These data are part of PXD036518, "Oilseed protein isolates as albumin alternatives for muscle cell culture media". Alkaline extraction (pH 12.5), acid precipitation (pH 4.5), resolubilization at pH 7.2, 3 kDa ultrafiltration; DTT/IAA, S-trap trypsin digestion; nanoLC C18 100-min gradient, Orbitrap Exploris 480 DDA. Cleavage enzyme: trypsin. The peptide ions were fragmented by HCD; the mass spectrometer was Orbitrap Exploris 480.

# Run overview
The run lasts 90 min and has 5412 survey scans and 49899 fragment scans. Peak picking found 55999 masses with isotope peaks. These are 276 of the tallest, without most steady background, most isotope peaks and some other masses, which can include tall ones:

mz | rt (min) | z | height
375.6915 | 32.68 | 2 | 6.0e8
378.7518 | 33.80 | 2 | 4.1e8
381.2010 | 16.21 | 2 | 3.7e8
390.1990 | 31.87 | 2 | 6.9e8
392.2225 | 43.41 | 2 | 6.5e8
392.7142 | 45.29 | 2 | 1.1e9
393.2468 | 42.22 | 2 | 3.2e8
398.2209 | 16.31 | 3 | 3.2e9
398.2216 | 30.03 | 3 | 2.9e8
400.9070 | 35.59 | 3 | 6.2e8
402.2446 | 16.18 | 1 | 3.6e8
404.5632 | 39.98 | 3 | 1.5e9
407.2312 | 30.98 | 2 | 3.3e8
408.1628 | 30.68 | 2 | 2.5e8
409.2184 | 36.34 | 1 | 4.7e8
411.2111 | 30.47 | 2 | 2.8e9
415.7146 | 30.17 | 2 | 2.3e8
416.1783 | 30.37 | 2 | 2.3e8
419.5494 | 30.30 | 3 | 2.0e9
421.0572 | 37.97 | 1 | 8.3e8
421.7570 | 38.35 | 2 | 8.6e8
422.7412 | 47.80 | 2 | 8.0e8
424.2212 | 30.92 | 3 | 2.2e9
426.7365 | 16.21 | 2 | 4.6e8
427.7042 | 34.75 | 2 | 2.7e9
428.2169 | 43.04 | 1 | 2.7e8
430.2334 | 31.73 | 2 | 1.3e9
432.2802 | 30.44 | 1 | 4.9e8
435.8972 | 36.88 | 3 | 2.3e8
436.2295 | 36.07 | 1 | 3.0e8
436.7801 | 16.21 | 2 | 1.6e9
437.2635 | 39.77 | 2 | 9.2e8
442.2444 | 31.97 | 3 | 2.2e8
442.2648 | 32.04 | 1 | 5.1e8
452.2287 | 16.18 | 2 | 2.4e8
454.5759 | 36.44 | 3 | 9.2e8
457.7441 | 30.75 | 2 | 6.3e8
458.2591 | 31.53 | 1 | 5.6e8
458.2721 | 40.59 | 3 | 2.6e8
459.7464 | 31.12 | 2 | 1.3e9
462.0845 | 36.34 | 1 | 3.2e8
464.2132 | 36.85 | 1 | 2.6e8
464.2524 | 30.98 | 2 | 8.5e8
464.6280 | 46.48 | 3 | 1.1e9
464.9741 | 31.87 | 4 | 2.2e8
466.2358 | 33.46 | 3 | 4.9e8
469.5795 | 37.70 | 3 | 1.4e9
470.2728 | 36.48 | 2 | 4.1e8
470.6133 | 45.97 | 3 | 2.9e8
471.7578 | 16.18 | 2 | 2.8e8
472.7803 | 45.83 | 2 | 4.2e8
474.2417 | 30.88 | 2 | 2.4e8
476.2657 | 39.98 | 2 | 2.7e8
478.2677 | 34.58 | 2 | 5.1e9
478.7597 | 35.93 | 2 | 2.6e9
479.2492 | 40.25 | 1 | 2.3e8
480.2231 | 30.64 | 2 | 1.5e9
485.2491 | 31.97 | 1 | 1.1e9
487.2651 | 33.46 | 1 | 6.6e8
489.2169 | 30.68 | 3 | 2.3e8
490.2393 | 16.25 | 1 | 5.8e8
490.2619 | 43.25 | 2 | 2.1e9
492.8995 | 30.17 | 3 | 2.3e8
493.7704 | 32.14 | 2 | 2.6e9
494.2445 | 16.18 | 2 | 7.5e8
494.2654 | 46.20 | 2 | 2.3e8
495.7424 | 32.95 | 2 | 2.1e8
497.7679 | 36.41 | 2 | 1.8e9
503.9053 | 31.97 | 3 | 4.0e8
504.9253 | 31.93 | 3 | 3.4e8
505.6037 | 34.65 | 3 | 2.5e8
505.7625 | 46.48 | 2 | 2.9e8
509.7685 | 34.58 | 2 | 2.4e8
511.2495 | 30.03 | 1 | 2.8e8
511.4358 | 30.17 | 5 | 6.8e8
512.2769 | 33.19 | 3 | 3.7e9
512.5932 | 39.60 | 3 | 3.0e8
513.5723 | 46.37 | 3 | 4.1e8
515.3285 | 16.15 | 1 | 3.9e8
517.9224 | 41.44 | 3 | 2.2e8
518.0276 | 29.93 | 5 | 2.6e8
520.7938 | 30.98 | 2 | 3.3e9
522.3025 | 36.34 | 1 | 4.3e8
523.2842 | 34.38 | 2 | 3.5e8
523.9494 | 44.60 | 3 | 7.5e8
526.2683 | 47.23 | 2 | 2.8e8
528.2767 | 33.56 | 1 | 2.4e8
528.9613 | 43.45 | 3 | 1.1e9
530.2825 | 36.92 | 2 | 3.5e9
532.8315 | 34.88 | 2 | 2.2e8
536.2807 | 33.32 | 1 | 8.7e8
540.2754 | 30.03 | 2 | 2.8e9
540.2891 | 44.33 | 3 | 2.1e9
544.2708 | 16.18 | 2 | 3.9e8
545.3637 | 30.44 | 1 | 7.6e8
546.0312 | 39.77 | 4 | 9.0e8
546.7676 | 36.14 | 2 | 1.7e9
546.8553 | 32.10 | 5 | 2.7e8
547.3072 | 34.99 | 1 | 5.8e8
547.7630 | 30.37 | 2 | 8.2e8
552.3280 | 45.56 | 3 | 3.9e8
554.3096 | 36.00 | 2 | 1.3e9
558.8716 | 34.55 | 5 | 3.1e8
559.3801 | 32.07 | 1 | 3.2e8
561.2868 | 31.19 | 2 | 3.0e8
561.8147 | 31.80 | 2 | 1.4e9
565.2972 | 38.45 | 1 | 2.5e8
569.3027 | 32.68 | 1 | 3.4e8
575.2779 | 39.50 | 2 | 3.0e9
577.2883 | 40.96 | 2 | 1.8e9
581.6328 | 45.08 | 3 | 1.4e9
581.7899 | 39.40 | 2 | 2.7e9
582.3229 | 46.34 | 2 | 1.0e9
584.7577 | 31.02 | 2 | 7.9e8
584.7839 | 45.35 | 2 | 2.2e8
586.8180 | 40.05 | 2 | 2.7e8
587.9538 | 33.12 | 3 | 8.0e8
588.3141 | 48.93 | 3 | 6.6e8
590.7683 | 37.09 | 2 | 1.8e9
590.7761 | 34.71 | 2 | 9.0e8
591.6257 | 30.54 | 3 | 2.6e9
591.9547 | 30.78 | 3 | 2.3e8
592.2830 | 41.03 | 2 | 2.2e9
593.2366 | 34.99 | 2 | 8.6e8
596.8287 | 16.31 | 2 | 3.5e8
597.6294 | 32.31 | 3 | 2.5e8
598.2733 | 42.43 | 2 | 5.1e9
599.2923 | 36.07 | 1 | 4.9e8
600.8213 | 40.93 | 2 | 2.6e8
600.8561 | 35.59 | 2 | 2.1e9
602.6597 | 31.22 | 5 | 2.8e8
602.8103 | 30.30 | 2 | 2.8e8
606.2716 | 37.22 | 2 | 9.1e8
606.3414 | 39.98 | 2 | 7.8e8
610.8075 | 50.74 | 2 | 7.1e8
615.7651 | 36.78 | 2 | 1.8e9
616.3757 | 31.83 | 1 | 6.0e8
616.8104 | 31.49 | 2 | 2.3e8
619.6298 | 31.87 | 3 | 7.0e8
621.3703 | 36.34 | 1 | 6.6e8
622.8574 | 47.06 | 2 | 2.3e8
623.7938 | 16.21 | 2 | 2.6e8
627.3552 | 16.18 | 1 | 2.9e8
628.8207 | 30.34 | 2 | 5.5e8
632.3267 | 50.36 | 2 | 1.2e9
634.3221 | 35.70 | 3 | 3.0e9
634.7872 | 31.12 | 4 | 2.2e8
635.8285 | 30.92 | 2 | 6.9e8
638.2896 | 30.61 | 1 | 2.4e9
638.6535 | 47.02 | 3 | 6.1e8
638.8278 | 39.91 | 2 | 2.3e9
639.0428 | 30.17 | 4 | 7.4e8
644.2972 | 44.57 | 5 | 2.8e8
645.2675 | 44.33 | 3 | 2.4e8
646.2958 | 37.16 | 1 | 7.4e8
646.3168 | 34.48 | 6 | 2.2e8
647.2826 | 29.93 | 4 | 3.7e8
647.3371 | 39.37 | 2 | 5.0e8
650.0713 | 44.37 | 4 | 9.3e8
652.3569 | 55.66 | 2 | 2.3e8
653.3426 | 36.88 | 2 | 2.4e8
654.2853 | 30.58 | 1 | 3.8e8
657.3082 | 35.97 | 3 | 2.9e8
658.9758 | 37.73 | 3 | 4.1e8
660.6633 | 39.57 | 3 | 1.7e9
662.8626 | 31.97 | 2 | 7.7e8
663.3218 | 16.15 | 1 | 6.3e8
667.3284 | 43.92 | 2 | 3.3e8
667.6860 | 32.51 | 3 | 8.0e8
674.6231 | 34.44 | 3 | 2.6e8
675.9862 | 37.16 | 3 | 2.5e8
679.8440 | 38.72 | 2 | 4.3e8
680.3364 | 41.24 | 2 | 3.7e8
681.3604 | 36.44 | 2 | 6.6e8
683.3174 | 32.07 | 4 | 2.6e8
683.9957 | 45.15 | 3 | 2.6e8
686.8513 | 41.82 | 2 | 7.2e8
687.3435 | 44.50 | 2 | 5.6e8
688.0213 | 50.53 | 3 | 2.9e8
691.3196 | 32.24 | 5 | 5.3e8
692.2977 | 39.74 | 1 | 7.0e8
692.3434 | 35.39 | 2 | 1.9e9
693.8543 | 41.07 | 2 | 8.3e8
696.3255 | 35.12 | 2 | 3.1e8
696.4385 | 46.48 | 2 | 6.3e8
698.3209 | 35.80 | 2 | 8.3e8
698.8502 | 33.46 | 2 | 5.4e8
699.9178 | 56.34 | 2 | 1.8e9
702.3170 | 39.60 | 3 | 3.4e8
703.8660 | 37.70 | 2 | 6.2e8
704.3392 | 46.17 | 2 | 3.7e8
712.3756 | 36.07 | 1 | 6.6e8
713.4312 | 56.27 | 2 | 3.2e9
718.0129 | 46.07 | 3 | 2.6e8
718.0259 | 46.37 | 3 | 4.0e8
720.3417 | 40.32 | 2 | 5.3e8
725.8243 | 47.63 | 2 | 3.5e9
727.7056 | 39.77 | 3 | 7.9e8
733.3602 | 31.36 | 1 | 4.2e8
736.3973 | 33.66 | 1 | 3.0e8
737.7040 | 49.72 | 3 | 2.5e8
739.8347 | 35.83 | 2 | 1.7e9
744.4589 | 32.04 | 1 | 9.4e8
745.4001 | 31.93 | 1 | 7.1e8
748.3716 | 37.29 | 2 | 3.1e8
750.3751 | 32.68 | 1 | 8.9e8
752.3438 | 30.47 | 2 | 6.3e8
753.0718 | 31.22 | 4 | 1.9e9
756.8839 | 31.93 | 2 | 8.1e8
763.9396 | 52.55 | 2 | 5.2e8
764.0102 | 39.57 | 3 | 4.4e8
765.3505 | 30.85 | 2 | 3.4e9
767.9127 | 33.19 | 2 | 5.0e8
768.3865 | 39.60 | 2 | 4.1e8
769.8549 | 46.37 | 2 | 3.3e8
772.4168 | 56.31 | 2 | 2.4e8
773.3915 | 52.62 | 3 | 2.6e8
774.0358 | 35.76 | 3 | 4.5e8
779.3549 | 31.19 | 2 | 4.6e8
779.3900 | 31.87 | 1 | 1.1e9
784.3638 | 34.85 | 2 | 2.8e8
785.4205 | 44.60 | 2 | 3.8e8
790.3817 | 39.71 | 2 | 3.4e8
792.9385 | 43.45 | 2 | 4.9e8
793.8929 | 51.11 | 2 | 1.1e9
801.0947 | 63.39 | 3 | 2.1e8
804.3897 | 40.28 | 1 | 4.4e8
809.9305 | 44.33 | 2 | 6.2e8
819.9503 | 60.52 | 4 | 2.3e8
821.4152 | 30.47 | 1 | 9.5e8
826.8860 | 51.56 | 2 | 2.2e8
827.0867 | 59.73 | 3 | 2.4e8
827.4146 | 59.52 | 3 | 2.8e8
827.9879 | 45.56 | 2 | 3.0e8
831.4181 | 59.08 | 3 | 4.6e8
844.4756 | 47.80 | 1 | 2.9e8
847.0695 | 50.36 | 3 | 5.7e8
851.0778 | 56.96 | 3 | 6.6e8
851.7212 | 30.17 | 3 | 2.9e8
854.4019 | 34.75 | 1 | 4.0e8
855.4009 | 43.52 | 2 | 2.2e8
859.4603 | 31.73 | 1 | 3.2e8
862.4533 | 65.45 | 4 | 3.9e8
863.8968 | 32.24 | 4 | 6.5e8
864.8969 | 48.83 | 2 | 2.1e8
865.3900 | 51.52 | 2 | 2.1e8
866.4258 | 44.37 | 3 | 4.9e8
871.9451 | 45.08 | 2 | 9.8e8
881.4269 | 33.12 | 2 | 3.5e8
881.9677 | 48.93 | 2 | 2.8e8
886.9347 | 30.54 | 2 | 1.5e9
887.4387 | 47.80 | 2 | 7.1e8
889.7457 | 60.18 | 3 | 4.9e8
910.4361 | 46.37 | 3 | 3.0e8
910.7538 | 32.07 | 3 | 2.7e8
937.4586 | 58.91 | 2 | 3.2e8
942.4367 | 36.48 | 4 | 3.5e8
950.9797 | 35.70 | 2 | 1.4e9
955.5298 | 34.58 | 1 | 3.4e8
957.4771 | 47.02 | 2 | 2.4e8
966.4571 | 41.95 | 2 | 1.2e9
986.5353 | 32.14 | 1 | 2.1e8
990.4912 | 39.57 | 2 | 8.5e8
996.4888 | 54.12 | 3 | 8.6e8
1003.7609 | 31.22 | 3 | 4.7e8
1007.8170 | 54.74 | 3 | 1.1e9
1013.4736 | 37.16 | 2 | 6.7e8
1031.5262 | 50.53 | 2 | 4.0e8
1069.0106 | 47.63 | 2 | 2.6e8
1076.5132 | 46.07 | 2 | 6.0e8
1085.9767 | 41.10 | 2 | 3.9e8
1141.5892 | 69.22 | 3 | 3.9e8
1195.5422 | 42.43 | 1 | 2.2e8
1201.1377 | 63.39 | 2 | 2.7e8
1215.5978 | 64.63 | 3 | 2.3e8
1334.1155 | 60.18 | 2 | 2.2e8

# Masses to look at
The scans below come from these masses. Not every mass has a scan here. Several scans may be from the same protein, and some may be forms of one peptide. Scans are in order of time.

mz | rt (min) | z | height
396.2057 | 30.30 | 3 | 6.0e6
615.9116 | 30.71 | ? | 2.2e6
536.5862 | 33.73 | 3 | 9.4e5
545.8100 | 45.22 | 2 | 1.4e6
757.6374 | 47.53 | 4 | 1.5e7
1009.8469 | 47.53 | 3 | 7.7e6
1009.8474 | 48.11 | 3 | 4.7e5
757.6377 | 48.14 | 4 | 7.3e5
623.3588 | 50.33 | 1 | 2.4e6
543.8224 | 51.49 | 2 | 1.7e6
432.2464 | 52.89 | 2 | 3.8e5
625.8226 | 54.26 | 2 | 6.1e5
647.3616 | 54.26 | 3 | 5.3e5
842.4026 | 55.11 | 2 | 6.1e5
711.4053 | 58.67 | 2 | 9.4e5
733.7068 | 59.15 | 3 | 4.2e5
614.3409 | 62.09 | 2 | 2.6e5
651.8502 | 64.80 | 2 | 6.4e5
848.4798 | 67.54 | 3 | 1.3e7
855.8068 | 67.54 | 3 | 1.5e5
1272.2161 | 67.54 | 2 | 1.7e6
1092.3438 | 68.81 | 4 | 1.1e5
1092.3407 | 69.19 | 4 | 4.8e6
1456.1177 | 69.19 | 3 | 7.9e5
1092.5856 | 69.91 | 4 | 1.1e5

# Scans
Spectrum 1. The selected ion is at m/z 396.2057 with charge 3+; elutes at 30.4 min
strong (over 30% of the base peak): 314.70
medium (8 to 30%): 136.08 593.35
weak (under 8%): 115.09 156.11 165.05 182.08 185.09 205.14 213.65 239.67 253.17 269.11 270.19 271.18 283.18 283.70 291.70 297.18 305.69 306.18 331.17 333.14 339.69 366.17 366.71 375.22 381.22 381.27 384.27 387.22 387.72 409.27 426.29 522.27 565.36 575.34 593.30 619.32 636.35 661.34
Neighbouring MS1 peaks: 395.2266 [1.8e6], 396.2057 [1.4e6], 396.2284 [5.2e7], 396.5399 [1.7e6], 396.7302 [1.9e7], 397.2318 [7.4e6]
Leading candidate: not identified

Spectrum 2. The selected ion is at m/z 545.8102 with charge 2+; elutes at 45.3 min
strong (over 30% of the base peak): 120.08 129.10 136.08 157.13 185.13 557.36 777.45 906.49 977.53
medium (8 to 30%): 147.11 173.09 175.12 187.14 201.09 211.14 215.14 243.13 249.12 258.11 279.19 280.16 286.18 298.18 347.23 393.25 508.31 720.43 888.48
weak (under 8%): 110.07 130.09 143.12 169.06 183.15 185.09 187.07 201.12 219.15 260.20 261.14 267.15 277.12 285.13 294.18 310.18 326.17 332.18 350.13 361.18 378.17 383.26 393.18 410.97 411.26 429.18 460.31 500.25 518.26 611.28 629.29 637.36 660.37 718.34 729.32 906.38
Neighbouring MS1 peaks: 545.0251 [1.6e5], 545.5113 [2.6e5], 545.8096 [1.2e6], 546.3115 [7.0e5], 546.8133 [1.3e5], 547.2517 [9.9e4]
Leading candidate: IAEGYPLSIK (high)
From: a variant or close relative of Kunitz-type trypsin inhibitor KTI1 (KTI1, P25272)
Identified fragments:
ion	m/z
y_1-H2O	129.10
y_1-NH3	130.09
imm. Y	136.08
y_1	147.11
a_2	157.13
internal EG-H2O	169.06
internal AE-CO	173.09
internal PL-CO	183.15
b_2	185.13
internal EG	187.07
internal AE	201.09
internal LS	201.12
internal PL	211.14
internal AEG	258.11
y_2	260.20
y_5++	279.19
internal PLS-H2O	280.16
a_3	286.18
internal PLS	298.18
y_3	347.23
internal EGY	350.13
internal PLSI	411.26
y_4	460.31
y_5	557.36
y_6	720.43
y_7	777.45
y_8-H2O	888.48
y_8	906.49
y_9	977.53

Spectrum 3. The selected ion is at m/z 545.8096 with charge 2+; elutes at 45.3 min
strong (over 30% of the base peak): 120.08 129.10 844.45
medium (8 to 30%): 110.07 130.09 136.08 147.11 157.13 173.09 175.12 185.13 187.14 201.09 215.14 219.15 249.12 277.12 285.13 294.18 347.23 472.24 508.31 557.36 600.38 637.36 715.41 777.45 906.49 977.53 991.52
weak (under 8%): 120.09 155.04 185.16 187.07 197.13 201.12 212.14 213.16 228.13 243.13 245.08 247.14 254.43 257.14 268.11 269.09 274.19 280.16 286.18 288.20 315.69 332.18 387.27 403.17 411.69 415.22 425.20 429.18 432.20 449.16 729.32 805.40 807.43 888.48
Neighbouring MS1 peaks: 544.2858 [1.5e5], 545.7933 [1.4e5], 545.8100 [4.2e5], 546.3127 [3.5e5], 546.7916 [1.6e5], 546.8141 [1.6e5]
Same precursor as scan 2 and at about the same time. The peaks in common include that scan's b_2, y_1, y_3, y_5, y_7, y_8 and y_9.
Leading candidate: IAEGYPLSIK (high)
From: a variant or close relative of Kunitz-type trypsin inhibitor KTI1 (KTI1, P25272)
Identified fragments:
ion	m/z
y_1-H2O	129.10
y_1-NH3	130.09
imm. Y	136.08
y_1	147.11
a_2	157.13
b_2	185.13
a_3	286.18
y_3	347.23
y_5	557.36
y_7	777.45
y_8-H2O	888.48
y_8	906.49
y_9	977.53

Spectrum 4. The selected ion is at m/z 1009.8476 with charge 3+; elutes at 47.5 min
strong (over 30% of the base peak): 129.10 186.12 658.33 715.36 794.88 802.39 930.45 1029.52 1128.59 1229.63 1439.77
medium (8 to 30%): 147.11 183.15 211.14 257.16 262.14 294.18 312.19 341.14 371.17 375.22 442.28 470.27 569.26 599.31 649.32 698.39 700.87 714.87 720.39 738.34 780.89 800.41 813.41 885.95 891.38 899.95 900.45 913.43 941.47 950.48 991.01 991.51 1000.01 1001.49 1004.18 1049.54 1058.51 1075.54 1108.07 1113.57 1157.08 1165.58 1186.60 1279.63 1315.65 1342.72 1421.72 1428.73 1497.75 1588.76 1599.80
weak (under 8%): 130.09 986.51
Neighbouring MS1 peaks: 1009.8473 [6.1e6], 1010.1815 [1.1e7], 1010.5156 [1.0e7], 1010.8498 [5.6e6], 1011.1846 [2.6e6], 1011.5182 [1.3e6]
Leading candidate: GKGGGIEVDSTGKEIC(+57.02)PLTVVQSPNELDK (high)
From: Kunitz-type trypsin inhibitor KTI1 (KTI1, P25272)
Identified fragments:
ion	m/z
y_1-H2O	129.10
y_1-NH3	130.09
y_1	147.11
internal PL-CO	183.15
b_2	186.12
internal PL	211.14
y_2	262.14
internal PLT-H2O	294.18
internal PLT	312.19
internal PNE	341.14
internal IC(+57.02)P	371.17
y_3	375.22
a_6	442.28
b_6	470.27
internal PNELD	569.26
b_7	599.31
b_14-H2O++	649.32
b_14++	658.33
b_8	698.39
b_15++	714.87
y_6	715.36
y_13++	720.39
b_16++	794.88
y_14++	800.41
y_7	802.39
b_9	813.41
b_18++	899.95
b_18++ M+1	900.45
y_8-NH3	913.43
y_8	930.45
b_19-H2O++	941.47
b_19++	950.48
b_20-H2O++	991.01
b_20-H2O++ M+1	991.51
b_20++	1000.01
b_11	1001.49
prec-NH3+++	1004.18
y_9	1029.52
b_21++	1049.54
b_12	1058.51
y_20++	1108.07
b_22++	1113.57
y_10	1128.59
b_23++	1157.08
y_21++	1165.58
b_13	1186.60
y_11	1229.63
y_23++	1279.63
b_14	1315.65
y_12	1342.72
y_27++	1421.72
b_15	1428.73
y_13	1439.77
b_16	1588.76
y_14	1599.80

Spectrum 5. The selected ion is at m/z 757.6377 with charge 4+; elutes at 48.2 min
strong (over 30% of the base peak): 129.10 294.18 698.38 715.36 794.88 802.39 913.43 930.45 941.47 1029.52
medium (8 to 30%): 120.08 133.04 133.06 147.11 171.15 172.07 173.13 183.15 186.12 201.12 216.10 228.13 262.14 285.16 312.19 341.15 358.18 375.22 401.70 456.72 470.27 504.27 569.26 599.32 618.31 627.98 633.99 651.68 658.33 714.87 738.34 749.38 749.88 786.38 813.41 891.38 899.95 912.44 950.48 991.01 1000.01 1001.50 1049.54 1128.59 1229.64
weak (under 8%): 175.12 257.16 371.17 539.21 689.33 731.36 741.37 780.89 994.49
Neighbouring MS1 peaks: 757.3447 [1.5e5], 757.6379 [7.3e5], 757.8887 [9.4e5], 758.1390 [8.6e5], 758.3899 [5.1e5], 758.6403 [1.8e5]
The same neutral mass as scan 4, at another charge. Recurring here: that scan's y_2, y_3, y_6, y_7, y_8, y_9, y_10 and y_11.
Leading candidate: GKGGGIEVDSTGKEIC(+57.02)PLTVVQSPNELDK (high)
From: Kunitz-type trypsin inhibitor KTI1 (KTI1, P25272)
Identified fragments:
ion	m/z
y_1-H2O	129.10
imm. C(cam)	133.04
y_1	147.11
internal GGG	172.07
internal TV-CO	173.13
b_2	186.12
internal TV	201.12
internal QS	216.10
internal VQ	228.13
y_2	262.14
internal GGGI	285.16
internal PLT-H2O	294.18
internal PLT	312.19
internal PNE	341.15
y_6++	358.18
internal IC(+57.02)P	371.17
y_3	375.22
y_7++	401.70
y_8-H2O++	456.72
b_6	470.27
y_4	504.27
internal PNELD	569.26
b_7	599.32
y_5	618.31
b_19+++	633.99
b_14++	658.33
b_8	698.38
b_15++	714.87
y_6	715.36
b_16-NH3++	786.38
b_16++	794.88
y_7	802.39
b_9	813.41
b_18++	899.95
y_8-H2O	912.44
y_8-NH3	913.43
y_8	930.45
b_19-H2O++	941.47
b_19++	950.48
b_20-H2O++	991.01
b_20++	1000.01
b_11	1001.50
y_9	1029.52
b_21++	1049.54
y_10	1128.59
y_11	1229.64

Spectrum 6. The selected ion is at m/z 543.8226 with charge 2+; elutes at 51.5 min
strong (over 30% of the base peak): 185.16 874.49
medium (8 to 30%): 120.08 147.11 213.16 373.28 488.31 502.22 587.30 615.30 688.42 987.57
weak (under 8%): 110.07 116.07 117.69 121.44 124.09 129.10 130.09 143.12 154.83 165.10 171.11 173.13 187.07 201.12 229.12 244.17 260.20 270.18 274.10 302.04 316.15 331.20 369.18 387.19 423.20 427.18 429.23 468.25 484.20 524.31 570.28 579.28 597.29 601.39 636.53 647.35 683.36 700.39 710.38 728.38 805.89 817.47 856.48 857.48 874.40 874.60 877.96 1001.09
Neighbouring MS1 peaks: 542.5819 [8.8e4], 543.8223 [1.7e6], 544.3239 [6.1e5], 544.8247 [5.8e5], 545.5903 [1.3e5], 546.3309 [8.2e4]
Leading candidate: VLGESLDLIK (high)
From: glutathione transferase (GSTL3, I1L8Q0)
Identified fragments:
ion	m/z
y_1-H2O	129.10
y_1-NH3	130.09
internal LG-CO	143.12
y_1	147.11
internal LG	171.11
internal SL-CO	173.13
a_2	185.16
internal GE	187.07
internal SL	201.12
b_2	213.16
internal LD	229.12
y_2	260.20
b_3	270.18
internal GES	274.10
internal SLD	316.15
y_3	373.28
internal LGES	387.19
y_8-NH3++	429.23
b_5-H2O	468.25
y_4	488.31
y_5	601.39
y_6	688.42
y_7	817.47
y_8-H2O	856.48
y_8	874.49
y_9	987.57

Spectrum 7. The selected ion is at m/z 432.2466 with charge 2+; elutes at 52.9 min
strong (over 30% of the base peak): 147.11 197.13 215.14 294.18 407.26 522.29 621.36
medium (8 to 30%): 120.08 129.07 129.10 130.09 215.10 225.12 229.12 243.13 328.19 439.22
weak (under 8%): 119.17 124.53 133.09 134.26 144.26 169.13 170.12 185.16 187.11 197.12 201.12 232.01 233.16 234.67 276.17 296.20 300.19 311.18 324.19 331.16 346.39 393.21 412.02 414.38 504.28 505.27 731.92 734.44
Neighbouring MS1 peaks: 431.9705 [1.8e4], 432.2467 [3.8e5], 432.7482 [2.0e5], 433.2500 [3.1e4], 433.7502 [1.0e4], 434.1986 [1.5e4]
Leading candidate: EIVDLFK (high)
From: glutathione transferase (GSTL3, I1L8Q0)
Identified fragments:
ion	m/z
imm. F	120.08
y_1-H2O	129.10
y_1-NH3	130.09
y_1	147.11
internal VD-CO	187.11
internal DL-CO	201.12
internal VD	215.10
a_2	215.14
b_2-H2O	225.12
internal DL	229.12
b_2	243.13
y_2-H2O	276.17
y_2	294.18
y_5++	311.18
b_3-H2O	324.19
internal IVD	328.19
y_3	407.26
b_4-H2O	439.22
y_4-H2O	504.28
y_4-NH3	505.27
y_4	522.29
y_5	621.36
y_6	734.44

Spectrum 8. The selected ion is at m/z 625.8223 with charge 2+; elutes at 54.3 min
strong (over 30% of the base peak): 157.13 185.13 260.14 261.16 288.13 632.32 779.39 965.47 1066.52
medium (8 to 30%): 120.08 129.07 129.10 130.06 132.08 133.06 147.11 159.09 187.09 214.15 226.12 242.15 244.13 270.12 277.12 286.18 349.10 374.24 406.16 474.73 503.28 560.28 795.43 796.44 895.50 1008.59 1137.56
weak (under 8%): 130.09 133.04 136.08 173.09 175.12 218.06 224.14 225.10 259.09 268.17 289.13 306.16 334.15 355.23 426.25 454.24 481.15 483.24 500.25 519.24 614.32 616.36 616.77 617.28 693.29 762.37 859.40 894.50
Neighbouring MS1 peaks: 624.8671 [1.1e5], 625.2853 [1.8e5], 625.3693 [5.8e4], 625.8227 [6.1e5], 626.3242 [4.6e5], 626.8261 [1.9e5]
Leading candidate: LATWFEELNK (high)
From: glutathione transferase (GSTL3, I1L8Q0)
Identified fragments:
ion	m/z
imm. F	120.08
y_1-H2O	129.10
y_1-NH3	130.09
y_1	147.11
a_2	157.13
imm. W	159.09
internal AT	173.09
b_2	185.13
y_2-NH3	244.13
internal EE	259.09
internal TW-CO	260.14
y_2	261.16
b_3-H2O	268.17
internal TW-H2O	270.12
internal FE	277.12
b_3	286.18
internal TW	288.13
internal WF-CO	306.16
internal WF	334.15
y_3	374.24
internal FEE	406.16
b_4-H2O	454.24
y_7-NH3++	474.73
y_7++	483.24
y_4	503.28
internal FEEL	519.24
y_9-H2O++	560.28
y_5-H2O	614.32
y_5	632.32
y_6-NH3	762.37
y_6	779.39
b_7-H2O	859.40
y_7	965.47
y_8	1066.52
y_9	1137.56

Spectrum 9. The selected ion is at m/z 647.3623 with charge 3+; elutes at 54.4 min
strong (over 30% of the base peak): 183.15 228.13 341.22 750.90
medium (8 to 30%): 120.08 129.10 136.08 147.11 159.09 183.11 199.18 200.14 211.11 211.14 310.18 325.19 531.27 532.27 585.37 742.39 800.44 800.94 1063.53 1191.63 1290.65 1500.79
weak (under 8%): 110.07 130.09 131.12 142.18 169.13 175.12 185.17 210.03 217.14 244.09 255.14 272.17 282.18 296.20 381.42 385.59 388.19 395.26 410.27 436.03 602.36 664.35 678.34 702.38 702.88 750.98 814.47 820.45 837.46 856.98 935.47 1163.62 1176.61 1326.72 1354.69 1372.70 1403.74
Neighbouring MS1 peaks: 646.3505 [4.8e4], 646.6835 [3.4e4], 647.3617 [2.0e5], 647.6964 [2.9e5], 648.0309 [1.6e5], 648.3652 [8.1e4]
Leading candidate: INLVPINLQDRPAWYK (high)
From: glutathione transferase (GSTL3, I1L8Q0)
Identified fragments:
ion	m/z
y_1-H2O	129.10
y_1-NH3	130.09
imm. Y	136.08
y_1	147.11
imm. W	159.09
internal PI-CO	183.15
a_2	200.14
b_2-NH3	211.11
internal PI	211.14
b_2	228.13
internal QD	244.09
y_2	310.18
internal PIN	325.19
b_3	341.22
y_8++	532.27
y_5	664.35
y_11++	702.38
y_11++ M+1	702.88
y_12-NH3++	742.39
y_12++	750.90
y_13++	800.44
y_13++ M+1	800.94
y_6	820.45
y_14++	856.98
y_7	935.47
y_8	1063.53
y_9	1176.61
y_10	1290.65
y_11	1403.74
y_12	1500.79

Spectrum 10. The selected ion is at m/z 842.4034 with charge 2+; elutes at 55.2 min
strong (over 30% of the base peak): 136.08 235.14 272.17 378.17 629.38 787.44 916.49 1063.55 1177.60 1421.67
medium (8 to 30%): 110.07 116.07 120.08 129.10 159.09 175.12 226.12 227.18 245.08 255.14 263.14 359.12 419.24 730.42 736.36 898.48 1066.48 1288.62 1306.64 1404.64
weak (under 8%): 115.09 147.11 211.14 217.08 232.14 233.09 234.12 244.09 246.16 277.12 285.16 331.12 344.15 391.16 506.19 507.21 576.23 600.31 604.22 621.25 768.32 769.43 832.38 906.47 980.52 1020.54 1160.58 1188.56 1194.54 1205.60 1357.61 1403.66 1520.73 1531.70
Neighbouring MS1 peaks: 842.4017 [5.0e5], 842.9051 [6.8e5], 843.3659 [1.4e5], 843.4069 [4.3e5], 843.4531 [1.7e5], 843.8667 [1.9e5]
Leading candidate: YVDENFEGTPLFPR (high)
From: glutathione transferase (GSTL3, I1L8Q0)
Identified fragments:
ion	m/z
imm. F	120.08
imm. Y	136.08
y_1	175.12
internal PL	211.14
internal DE-CO	217.08
a_2	235.14
internal EN	244.09
internal DE	245.08
y_2-NH3	255.14
b_2	263.14
y_2	272.17
internal FE	277.12
internal VDE	344.15
internal DEN	359.12
b_3	378.17
internal ENF	391.16
y_3	419.24
internal DENF	506.19
b_4	507.21
b_5-NH3	604.22
b_5	621.25
y_5	629.38
y_6	730.42
b_6	768.32
y_7-H2O	769.43
y_7	787.44
y_8-H2O	898.48
y_8	916.49
y_9	1063.55
y_10-NH3	1160.58
y_10	1177.60
y_11-H2O	1288.62
y_11	1306.64
y_12-H2O	1403.66
y_12-NH3	1404.64
y_12	1421.67
y_13	1520.73

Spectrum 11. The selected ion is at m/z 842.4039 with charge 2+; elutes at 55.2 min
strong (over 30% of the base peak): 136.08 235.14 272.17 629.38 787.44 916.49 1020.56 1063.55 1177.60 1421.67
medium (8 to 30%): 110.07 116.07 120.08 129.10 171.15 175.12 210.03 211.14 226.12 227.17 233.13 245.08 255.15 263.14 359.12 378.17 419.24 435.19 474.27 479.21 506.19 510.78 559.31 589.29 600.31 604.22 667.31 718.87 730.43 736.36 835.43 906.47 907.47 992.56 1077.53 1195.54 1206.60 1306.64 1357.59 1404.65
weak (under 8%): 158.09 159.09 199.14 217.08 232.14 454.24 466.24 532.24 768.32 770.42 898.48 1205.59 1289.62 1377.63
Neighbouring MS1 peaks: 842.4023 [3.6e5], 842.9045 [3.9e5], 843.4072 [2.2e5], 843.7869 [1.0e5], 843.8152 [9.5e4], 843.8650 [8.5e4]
The same precursor as scan 10 and at about the same time. Shared peaks include scan 10's y_5, y_6, y_7, y_8, y_9, y_10, y_11 and y_12.
Leading candidate: YVDENFEGTPLFPR (high)
From: glutathione transferase (GSTL3, I1L8Q0)
Identified fragments:
ion	m/z
imm. F	120.08
imm. Y	136.08
y_1-NH3	158.09
y_1	175.12
internal PL	211.14
internal DE-CO	217.08
a_2	235.14
internal DE	245.08
y_2-NH3	255.15
b_2	263.14
y_2	272.17
internal DEN	359.12
b_3	378.17
y_3	419.24
internal FEGT	435.19
internal DENF	506.19
b_5-NH3	604.22
y_5	629.38
y_6	730.43
b_6	768.32
y_7-NH3	770.42
y_7	787.44
y_8-H2O	898.48
y_8	916.49
y_9	1063.55
y_10	1177.60
y_11-NH3	1289.62
y_11	1306.64
y_12-NH3	1404.65
y_12	1421.67

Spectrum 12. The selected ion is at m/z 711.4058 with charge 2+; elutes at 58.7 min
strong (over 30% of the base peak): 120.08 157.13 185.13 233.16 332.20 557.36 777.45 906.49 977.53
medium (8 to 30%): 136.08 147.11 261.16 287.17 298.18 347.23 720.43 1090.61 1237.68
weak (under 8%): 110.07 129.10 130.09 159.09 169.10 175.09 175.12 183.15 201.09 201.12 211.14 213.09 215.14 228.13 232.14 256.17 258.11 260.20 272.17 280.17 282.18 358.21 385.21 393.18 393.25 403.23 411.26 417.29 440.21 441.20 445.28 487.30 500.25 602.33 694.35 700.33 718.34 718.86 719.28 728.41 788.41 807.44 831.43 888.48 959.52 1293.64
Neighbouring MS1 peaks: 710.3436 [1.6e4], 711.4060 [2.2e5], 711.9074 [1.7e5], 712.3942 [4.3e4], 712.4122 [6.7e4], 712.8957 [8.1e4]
Relative to scan 2, this peptide measures about 331.19 Da heavier. The peaks in common include scan 2's y_1, y_2, y_3, y_5, y_6, y_7, y_8 and y_9.
Leading candidate: ALFIAEGYPLSIK (high)
From: a variant or close relative of Kunitz-type trypsin inhibitor KTI1 (KTI1, P25272)
Identified fragments:
ion	m/z
imm. F	120.08
y_1-H2O	129.10
y_1-NH3	130.09
imm. Y	136.08
y_1	147.11
a_2	157.13
internal PL-CO	183.15
b_2	185.13
internal AE	201.09
internal LS	201.12
internal PL	211.14
internal LF-CO	233.16
internal AEG	258.11
y_2	260.20
internal LF	261.16
internal PLS-H2O	280.17
internal PLS	298.18
b_3	332.20
y_3	347.23
internal PLSI	411.26
a_4	417.29
b_4	445.28
y_5	557.36
y_6	720.43
y_7	777.45
y_8-H2O	888.48
y_8	906.49
y_9-H2O	959.52
y_9	977.53
y_10	1090.61
y_11	1237.68

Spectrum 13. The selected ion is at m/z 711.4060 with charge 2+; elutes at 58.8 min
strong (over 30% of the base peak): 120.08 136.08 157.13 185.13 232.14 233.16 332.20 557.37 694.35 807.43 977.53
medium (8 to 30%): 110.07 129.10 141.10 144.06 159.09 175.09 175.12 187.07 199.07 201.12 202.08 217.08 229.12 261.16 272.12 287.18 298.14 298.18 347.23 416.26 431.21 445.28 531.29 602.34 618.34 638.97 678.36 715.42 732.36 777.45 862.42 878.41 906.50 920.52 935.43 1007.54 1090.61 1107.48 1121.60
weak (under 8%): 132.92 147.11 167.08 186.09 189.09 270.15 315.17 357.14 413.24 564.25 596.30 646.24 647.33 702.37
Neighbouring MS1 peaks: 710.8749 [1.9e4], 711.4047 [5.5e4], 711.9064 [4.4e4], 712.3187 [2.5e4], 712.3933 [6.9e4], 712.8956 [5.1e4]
The same precursor as scan 12 and at about the same time. Recurring here: that scan's b_4, y_1, y_3, y_5, y_7, y_8, y_9 and y_10.
Leading candidate: ALFIAEGYPLSIK (high)
From: a variant or close relative of Kunitz-type trypsin inhibitor KTI1 (KTI1, P25272)
Identified fragments:
ion	m/z
imm. F	120.08
y_1-H2O	129.10
imm. Y	136.08
y_1	147.11
a_2	157.13
b_2	185.13
internal EG	187.07
internal LS	201.12
internal LF-CO	233.16
internal LF	261.16
internal PLS	298.18
b_3	332.20
y_3	347.23
b_4	445.28
y_5	557.37
y_7	777.45
y_8	906.50
y_9	977.53
y_10	1090.61

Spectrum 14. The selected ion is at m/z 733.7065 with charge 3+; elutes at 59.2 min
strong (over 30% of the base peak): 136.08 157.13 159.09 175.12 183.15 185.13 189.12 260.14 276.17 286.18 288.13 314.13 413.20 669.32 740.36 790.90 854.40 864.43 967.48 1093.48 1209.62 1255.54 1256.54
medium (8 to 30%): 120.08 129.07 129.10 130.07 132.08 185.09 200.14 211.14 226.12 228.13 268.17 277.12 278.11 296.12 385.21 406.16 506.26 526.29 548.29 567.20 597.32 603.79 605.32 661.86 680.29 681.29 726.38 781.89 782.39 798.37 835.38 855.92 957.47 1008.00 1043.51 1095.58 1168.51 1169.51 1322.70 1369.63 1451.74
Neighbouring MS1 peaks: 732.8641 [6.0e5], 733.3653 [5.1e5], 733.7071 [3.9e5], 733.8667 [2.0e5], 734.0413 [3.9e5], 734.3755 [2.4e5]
Relative to scan 8, this peptide measures about 948.47 Da heavier. Recurring here: that scan's b_2 and b_3. Shifted by that mass, divided by the ion's charge: scan 8's y_1 to 1095.58 (y_9 here), y_2 to 1209.62 (y_10 here), y_3 to 1322.70 (y_11 here), y_4 to 1451.74 (y_12 here), y_7++ to 957.47 (y_15++ here).
Leading candidate: LATWFEELNKLNAYTETR (high)
From: glutathione transferase (GSTL3, I1L8Q0)
Identified fragments:
ion	m/z
imm. F	120.08
imm. Y	136.08
a_2	157.13
imm. W	159.09
y_1	175.12
b_2	185.13
internal LN-CO	200.14
internal LN	228.13
internal TW-CO	260.14
b_3-H2O	268.17
y_2	276.17
internal FE	277.12
b_3	286.18
internal TW	288.13
internal FEE	406.16
y_4	506.26
y_9++	548.29
y_10++	605.32
y_11++	661.86
y_5	669.32
y_12++	726.38
y_6	740.36
y_13-H2O++	781.89
y_13-NH3++	782.39
y_13++	790.90
y_7	854.40
y_14-NH3++	855.92
y_14++	864.43
y_15++	957.47
y_8	967.48
y_16++	1008.00
y_17++	1043.51
y_9	1095.58
y_10	1209.62
y_11	1322.70
y_12	1451.74

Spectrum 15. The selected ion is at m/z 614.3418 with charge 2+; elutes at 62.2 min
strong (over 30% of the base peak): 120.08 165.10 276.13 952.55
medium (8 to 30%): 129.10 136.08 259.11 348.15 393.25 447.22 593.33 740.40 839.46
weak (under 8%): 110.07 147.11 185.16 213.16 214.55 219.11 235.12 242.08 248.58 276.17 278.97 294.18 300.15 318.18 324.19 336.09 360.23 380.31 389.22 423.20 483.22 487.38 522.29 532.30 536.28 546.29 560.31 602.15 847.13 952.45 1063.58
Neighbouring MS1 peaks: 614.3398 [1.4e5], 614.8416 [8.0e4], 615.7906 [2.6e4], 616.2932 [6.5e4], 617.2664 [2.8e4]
Leading candidate: FQIVFAEVFK (high)
From: glutathione transferase (GSTL3, I1L8Q0)
Identified fragments:
ion	m/z
imm. F	120.08
y_1-H2O	129.10
y_1	147.11
internal IV-CO	185.16
internal IV	213.16
internal FA	219.11
b_2-NH3	259.11
b_2	276.13
y_2-H2O	276.17
y_2	294.18
internal AEV	300.15
internal VFA	318.18
internal FAE	348.15
internal IVF	360.23
b_3	389.22
y_3	393.25
internal VFAE	447.22
y_4	522.29
y_5	593.33
y_6	740.40
y_7	839.46
y_8	952.55

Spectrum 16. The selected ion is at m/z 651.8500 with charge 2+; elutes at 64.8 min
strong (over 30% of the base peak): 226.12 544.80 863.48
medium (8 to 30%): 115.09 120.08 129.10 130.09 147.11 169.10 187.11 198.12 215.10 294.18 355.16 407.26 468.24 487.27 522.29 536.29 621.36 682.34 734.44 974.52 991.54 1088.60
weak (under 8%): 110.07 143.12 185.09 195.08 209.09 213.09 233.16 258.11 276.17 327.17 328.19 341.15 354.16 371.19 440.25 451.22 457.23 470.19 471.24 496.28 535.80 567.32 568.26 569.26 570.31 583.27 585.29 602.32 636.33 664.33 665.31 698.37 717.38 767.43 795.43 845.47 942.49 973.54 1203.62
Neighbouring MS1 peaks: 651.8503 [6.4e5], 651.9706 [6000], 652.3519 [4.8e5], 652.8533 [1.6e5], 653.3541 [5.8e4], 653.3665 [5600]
Compared with scan 7, this peptide measures about 439.21 Da heavier. Shared peaks include that scan's y_1, y_2, y_3, y_4, y_5 and y_6. Shifted by that mass: that scan's b_2 to 682.34 (b_6 here).
Leading candidate: VDPQEIVDLFK (high)
From: glutathione transferase (GSTL3, I1L8Q0)
Identified fragments:
ion	m/z
imm. F	120.08
y_1-H2O	129.10
y_1-NH3	130.09
y_1	147.11
internal DP-CO	185.09
a_2	187.11
internal PQ-CO	198.12
internal DP	213.09
b_2	215.10
internal PQ	226.12
internal QE	258.11
y_2-H2O	276.17
y_2	294.18
internal IVD	328.19
internal DPQ	341.15
internal PQE	355.16
internal QEI	371.19
y_3	407.26
internal EIVD	457.23
internal PQEI	468.24
internal DPQE	470.19
y_8-H2O++	487.27
y_8++	496.28
y_4	522.29
y_9-H2O++	535.80
y_9-NH3++	536.29
y_9++	544.80
b_5	569.26
y_10++	602.32
y_5	621.36
b_6-H2O	664.33
b_6-NH3	665.31
b_6	682.34
y_6	734.44
y_7-H2O	845.47
y_7	863.48
y_8-H2O	973.54
y_8-NH3	974.52
y_8	991.54
y_9	1088.60
y_10	1203.62

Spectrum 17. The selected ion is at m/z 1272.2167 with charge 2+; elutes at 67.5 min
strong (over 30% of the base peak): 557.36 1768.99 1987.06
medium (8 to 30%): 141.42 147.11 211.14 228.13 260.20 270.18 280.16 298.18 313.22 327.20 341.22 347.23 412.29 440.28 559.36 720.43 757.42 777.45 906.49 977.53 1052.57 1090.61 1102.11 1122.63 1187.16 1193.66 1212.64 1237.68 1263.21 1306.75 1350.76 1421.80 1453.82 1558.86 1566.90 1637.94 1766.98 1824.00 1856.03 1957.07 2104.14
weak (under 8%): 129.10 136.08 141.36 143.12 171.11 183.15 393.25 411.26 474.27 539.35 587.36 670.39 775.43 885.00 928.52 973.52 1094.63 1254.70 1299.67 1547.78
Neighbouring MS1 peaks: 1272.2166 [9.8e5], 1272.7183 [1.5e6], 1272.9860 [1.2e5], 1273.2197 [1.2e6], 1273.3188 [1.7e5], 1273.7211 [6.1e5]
Relative to scan 13, this peptide measures about 1121.62 Da heavier. Recurring here: scan 13's y_1, y_3, y_5, y_7, y_8, y_9 and y_10. Moved by the same mass: that scan's b_2 to 1306.75 (b_13 here), b_3 to 1453.82 (b_14 here), b_4 to 1566.90 (b_15 here).
Leading candidate: GIGLVFTSPLHALFIAEGYPLSIK (high)
From: a variant or close relative of Kunitz-type trypsin inhibitor KTI1 (KTI1, P25272)
Identified fragments:
ion	m/z
y_1-H2O	129.10
imm. Y	136.08
a_2	143.12
y_1	147.11
b_2	171.11
internal PL-CO	183.15
internal PL	211.14
b_3	228.13
y_2	260.20
internal GLV	270.18
internal SPL-H2O	280.16
internal SPL	298.18
a_4	313.22
b_4	341.22
y_3	347.23
internal PLSI	411.26
a_5	412.29
b_5	440.28
y_5-H2O	539.35
y_5	557.36
a_6	559.36
b_6	587.36
b_7-H2O	670.39
y_6	720.43
b_8-H2O	757.42
b_8	775.43
y_7	777.45
y_16++	885.00
y_8	906.49
y_17++	928.52
y_9	977.53
y_19++	1052.57
y_10	1090.61
a_11	1094.63
y_20++	1102.11
b_11	1122.63
y_22++	1187.16
b_12	1193.66
y_11	1237.68
prec-H2O++	1263.21
b_13	1306.75
y_12	1350.76
y_13	1421.80
b_14	1453.82
y_14	1558.86
b_15	1566.90
b_16	1637.94
b_17	1766.98
y_16	1768.99
b_18	1824.00
y_17	1856.03
y_18	1957.07
b_19	1987.06
y_19	2104.14

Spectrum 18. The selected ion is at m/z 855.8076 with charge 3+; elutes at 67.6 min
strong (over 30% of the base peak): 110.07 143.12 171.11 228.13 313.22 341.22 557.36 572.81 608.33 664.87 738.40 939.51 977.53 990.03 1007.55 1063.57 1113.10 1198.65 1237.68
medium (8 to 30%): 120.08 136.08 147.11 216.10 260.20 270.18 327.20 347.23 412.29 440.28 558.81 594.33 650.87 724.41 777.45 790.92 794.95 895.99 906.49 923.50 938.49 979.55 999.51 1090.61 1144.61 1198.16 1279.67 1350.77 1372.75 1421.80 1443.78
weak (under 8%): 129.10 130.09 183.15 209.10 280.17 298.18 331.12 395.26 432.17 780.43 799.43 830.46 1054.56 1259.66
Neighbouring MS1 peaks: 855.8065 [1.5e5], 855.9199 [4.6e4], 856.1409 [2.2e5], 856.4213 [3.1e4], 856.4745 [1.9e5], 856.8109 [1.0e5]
Leading candidate: unassigned

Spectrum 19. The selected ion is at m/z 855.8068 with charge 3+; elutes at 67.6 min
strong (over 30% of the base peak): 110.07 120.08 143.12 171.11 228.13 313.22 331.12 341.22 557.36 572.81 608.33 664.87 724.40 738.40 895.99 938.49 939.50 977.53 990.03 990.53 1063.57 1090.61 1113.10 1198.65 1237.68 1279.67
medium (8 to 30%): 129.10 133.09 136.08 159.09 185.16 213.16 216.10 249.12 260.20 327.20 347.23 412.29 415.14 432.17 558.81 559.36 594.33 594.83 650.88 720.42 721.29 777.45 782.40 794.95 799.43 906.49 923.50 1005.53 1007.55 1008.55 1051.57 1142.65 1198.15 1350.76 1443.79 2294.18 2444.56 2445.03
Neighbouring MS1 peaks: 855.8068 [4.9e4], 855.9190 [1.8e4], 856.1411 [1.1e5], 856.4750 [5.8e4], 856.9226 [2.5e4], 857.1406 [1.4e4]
Leading candidate: unassigned

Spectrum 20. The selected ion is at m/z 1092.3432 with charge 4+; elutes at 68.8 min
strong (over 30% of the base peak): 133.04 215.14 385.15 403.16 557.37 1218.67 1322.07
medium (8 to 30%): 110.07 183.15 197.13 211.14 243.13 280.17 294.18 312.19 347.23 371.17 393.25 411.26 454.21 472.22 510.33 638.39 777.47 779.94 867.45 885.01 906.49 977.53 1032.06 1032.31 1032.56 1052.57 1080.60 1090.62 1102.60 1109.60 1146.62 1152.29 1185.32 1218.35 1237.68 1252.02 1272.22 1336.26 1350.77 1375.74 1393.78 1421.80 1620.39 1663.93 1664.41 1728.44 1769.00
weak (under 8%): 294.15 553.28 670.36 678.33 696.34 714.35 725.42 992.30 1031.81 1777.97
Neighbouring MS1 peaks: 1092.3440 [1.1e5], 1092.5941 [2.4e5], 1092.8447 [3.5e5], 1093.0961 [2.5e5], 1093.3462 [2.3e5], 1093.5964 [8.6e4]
Compared with scan 17, this peptide measures about 1822.92 Da heavier. Shared peaks include scan 17's y_9, y_10, y_11, y_12, y_13, y_16, y_16++ and y_19++.
Leading candidate: EIC(+57.02)PLTVVQSPNELDKGIGLVFTSPLHALFIAEGYPLSIK (high)
From: a variant or close relative of Kunitz-type trypsin inhibitor KTI1 (KTI1, P25272)
Identified fragments:
ion	m/z
imm. H	110.07
imm. C(cam)	133.04
internal PL-CO	183.15
internal PL	211.14
a_2	215.14
b_2	243.13
internal PLT-H2O	294.18
internal PLT	312.19
y_3	347.23
internal IC(+57.02)P	371.17
b_3-H2O	385.15
b_3	403.16
internal PLTV	411.26
internal C(+57.02)PLT	472.22
internal PLTVV	510.33
y_5	557.37
internal PLTVVQ	638.39
b_6-H2O	696.34
b_6	714.35
y_14++	779.94
y_16++	885.01
y_8	906.49
y_9	977.53
y_38++++	1031.81
y_38++++ M+1	1032.06
y_38++++ M+2	1032.31
y_38++++ M+3	1032.56
y_19++	1052.57
y_30+++	1080.60
y_10	1090.62
y_31+++	1109.60
y_32+++	1152.29
y_33+++	1185.32
y_34+++	1218.35
y_34+++ M+1	1218.67
y_11	1237.68
y_35+++	1252.02
y_24++	1272.22
y_37+++	1322.07
y_25++	1336.26
y_12	1350.77
y_26++	1393.78
y_13	1421.80
y_30++	1620.39
y_16	1769.00

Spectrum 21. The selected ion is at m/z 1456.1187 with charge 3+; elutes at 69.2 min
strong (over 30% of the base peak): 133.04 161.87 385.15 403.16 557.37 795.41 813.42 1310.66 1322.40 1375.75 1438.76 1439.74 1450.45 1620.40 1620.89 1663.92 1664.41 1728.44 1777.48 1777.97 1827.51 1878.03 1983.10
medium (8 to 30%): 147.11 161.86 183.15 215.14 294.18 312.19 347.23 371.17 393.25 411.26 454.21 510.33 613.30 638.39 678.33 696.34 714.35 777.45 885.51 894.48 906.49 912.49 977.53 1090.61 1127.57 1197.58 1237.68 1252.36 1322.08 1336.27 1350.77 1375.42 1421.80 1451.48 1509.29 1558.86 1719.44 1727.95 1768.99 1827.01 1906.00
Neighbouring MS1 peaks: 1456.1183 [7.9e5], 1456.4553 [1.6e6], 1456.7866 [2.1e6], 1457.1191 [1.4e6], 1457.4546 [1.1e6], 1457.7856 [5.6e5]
The same neutral mass as scan 20, in a different charge state and at about the same time. Shared peaks include that scan's y_9, y_10, y_11, y_12, y_13, y_16, y_25++ and y_30++.
Leading candidate: EIC(+57.02)PLTVVQSPNELDKGIGLVFTSPLHALFIAEGYPLSIK (high)
From: a variant or close relative of Kunitz-type trypsin inhibitor KTI1 (KTI1, P25272)
Identified fragments:
ion	m/z
imm. C(cam)	133.04
y_1	147.11
a_2	215.14
internal PLT-H2O	294.18
internal PLT	312.19
y_3	347.23
internal IC(+57.02)P	371.17
b_3-H2O	385.15
b_3	403.16
internal PLTV	411.26
internal PLTVV	510.33
y_5	557.37
b_5	613.30
internal PLTVVQ	638.39
b_6-H2O	696.34
b_6	714.35
y_7	777.45
b_7-H2O	795.41
b_7	813.42
b_8-H2O	894.48
y_8	906.49
b_8	912.49
y_9	977.53
y_10	1090.61
b_10	1127.57
y_11	1237.68
y_25++	1336.27
y_12	1350.77
y_13	1421.80
prec-NH3+++	1450.45
y_14	1558.86
y_30++	1620.40
y_30++ M+1	1620.89
y_31++	1663.92
y_31++ M+1	1664.41
y_16	1768.99
y_33++	1777.48
y_33++ M+1	1777.97
y_34++	1827.01
y_34++ M+1	1827.51

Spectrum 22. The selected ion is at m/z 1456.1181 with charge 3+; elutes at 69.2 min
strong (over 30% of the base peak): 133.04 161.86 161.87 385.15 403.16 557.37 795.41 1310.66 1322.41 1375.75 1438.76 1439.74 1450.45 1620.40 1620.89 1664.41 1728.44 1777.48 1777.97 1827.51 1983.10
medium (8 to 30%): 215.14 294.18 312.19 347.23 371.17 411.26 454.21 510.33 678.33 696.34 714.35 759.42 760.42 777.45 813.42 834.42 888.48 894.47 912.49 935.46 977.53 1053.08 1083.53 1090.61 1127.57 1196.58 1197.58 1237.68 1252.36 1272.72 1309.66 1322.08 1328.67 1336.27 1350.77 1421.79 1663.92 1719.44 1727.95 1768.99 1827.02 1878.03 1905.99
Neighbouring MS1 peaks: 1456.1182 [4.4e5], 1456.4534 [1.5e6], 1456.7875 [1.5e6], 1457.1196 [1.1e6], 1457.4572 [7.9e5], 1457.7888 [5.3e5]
The same precursor as scan 21 and at about the same time. The peaks in common include scan 21's y_12, y_13, y_16, y_25++, y_30++, y_31++, y_33++ and y_34++.
Leading candidate: EIC(+57.02)PLTVVQSPNELDKGIGLVFTSPLHALFIAEGYPLSIK (fairly high)
From: a variant or close relative of Kunitz-type trypsin inhibitor KTI1 (KTI1, P25272)
Identified fragments:
ion	m/z
imm. C(cam)	133.04
a_2	215.14
internal PLT-H2O	294.18
internal PLT	312.19
y_3	347.23
internal IC(+57.02)P	371.17
b_3-H2O	385.15
b_3	403.16
internal PLTV	411.26
internal PLTVV	510.33
y_5	557.37
b_6-H2O	696.34
b_6	714.35
y_7-NH3	760.42
y_7	777.45
b_7-H2O	795.41
b_7	813.42
y_8-H2O	888.48
b_8-H2O	894.47
b_8	912.49
y_9	977.53
y_10	1090.61
b_10	1127.57
y_11	1237.68
y_25++	1336.27
y_12	1350.77
y_13	1421.79
prec-NH3+++	1450.45
y_30++	1620.40
y_30++ M+1	1620.89
y_31++	1663.92
y_31++ M+1	1664.41
y_32-NH3++	1719.44
y_32++	1727.95
y_32++ M+1	1728.44
y_16	1768.99
y_33++	1777.48
y_33++ M+1	1777.97
y_34++	1827.02
y_34++ M+1	1827.51

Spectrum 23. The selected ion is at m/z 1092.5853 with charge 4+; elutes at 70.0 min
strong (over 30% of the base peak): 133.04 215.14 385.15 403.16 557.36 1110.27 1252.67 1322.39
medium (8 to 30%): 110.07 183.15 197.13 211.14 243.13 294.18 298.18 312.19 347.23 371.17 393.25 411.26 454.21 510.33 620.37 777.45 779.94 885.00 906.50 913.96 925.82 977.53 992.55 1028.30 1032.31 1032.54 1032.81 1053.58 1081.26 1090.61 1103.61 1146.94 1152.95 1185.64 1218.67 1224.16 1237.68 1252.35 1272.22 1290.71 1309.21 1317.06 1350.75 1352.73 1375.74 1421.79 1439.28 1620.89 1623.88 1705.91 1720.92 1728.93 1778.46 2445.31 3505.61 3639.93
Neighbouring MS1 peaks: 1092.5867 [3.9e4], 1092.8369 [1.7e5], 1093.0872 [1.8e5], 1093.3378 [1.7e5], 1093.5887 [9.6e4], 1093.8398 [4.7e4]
Compared with scan 20, the neutral mass is about 0.97 Da heavier. Recurring here: that scan's y_9, y_10, y_11, y_12, y_13, y_14++, y_16++ and y_24++. Moved by the same mass, divided by the ion's charge: scan 20's y_30++ to 1620.89, y_33+++ to 1185.64, y_34+++ to 1218.67, y_35+++ to 1252.35, y_37+++ to 1322.39.
Leading candidate: EIC(+57.02)PLTVVQSPN(+0.98)ELDKGIGLVFTSPLHALFIAEGYPLSIK (medium); alternatively EIC(+57.02)PLTVVQ(+0.98)SPNELDKGIGLVFTSPLHALFIAEGYPLSIK (very low)
From: a variant or close relative of Kunitz-type trypsin inhibitor KTI1 (KTI1, P25272), if the peptide is right
Identified fragments (best match):
ion	m/z
imm. H	110.07
imm. C(cam)	133.04
internal PL-CO	183.15
internal PL	211.14
a_2	215.14
b_2	243.13
internal PLT-H2O	294.18
internal SPL	298.18
internal PLT	312.19
y_3	347.23
internal IC(+57.02)P	371.17
b_3-H2O	385.15
b_3	403.16
internal PLTV	411.26
internal PLTVV	510.33
y_5	557.36
y_7	777.45
y_14++	779.94
y_16++	885.00
y_8	906.50
y_9	977.53
y_10	1090.61
y_33+++	1185.64
y_34+++	1218.67
y_11	1237.68
y_35+++	1252.35
y_24++	1272.22
y_37+++	1322.39
y_12	1350.75
y_38+++	1375.74
y_13	1421.79
y_30++	1620.89

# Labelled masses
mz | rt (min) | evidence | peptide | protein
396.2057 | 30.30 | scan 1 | no label | -
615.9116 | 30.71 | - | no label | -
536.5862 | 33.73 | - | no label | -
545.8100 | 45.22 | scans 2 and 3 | IAEGYPLSIK | a variant or close relative of KTI1
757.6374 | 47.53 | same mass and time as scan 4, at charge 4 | GKGGGIEVDSTGKEIC(+57.02)PLTVVQSPNELDK | KTI1
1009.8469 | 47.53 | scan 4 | GKGGGIEVDSTGKEIC(+57.02)PLTVVQSPNELDK | KTI1
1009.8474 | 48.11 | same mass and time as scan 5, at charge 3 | GKGGGIEVDSTGKEIC(+57.02)PLTVVQSPNELDK | KTI1
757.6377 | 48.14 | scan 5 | GKGGGIEVDSTGKEIC(+57.02)PLTVVQSPNELDK | KTI1
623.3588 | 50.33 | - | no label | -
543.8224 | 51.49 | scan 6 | VLGESLDLIK | GSTL3
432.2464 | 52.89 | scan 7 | EIVDLFK | GSTL3
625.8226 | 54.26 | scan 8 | LATWFEELNK | GSTL3
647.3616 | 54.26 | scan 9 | INLVPINLQDRPAWYK | GSTL3
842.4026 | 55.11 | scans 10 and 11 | YVDENFEGTPLFPR | GSTL3
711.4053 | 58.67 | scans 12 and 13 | ALFIAEGYPLSIK | a variant or close relative of KTI1
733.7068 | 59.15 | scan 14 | LATWFEELNKLNAYTETR | GSTL3
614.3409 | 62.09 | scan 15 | FQIVFAEVFK | GSTL3
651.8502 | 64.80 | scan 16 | VDPQEIVDLFK | GSTL3
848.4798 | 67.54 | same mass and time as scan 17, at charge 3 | GIGLVFTSPLHALFIAEGYPLSIK | a variant or close relative of KTI1
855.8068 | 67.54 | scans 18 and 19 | no label | -
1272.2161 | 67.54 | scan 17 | GIGLVFTSPLHALFIAEGYPLSIK | a variant or close relative of KTI1
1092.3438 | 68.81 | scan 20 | EIC(+57.02)PLTVVQSPNELDKGIGLVFTSPLHALFIAEGYPLSIK | a variant or close relative of KTI1
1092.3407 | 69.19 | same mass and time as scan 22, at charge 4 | EIC(+57.02)PLTVVQSPNELDKGIGLVFTSPLHALFIAEGYPLSIK | a variant or close relative of KTI1
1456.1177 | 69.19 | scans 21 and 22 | EIC(+57.02)PLTVVQSPNELDKGIGLVFTSPLHALFIAEGYPLSIK | a variant or close relative of KTI1
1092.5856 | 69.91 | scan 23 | EIC(+57.02)PLTVVQSPN(+0.98)ELDKGIGLVFTSPLHALFIAEGYPLSIK (uncertain) | a variant or close relative of KTI1, if the peptide is right

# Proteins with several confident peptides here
- Scans 2, 3, 4, 5, 12, 13, 17, 20, 21 and 22: 5 peptides of Kunitz-type trypsin inhibitor KTI1 (KTI1, P25272) or of its close relatives. Scan 23 may belong here too.
- Scans 6, 7, 8, 9, 10, 11, 14, 15 and 16: 8 peptides of glutathione transferase (GSTL3, I1L8Q0). These scans cover residues 55-70, 88-111, 183-192 and 202-230 of its 237 residues.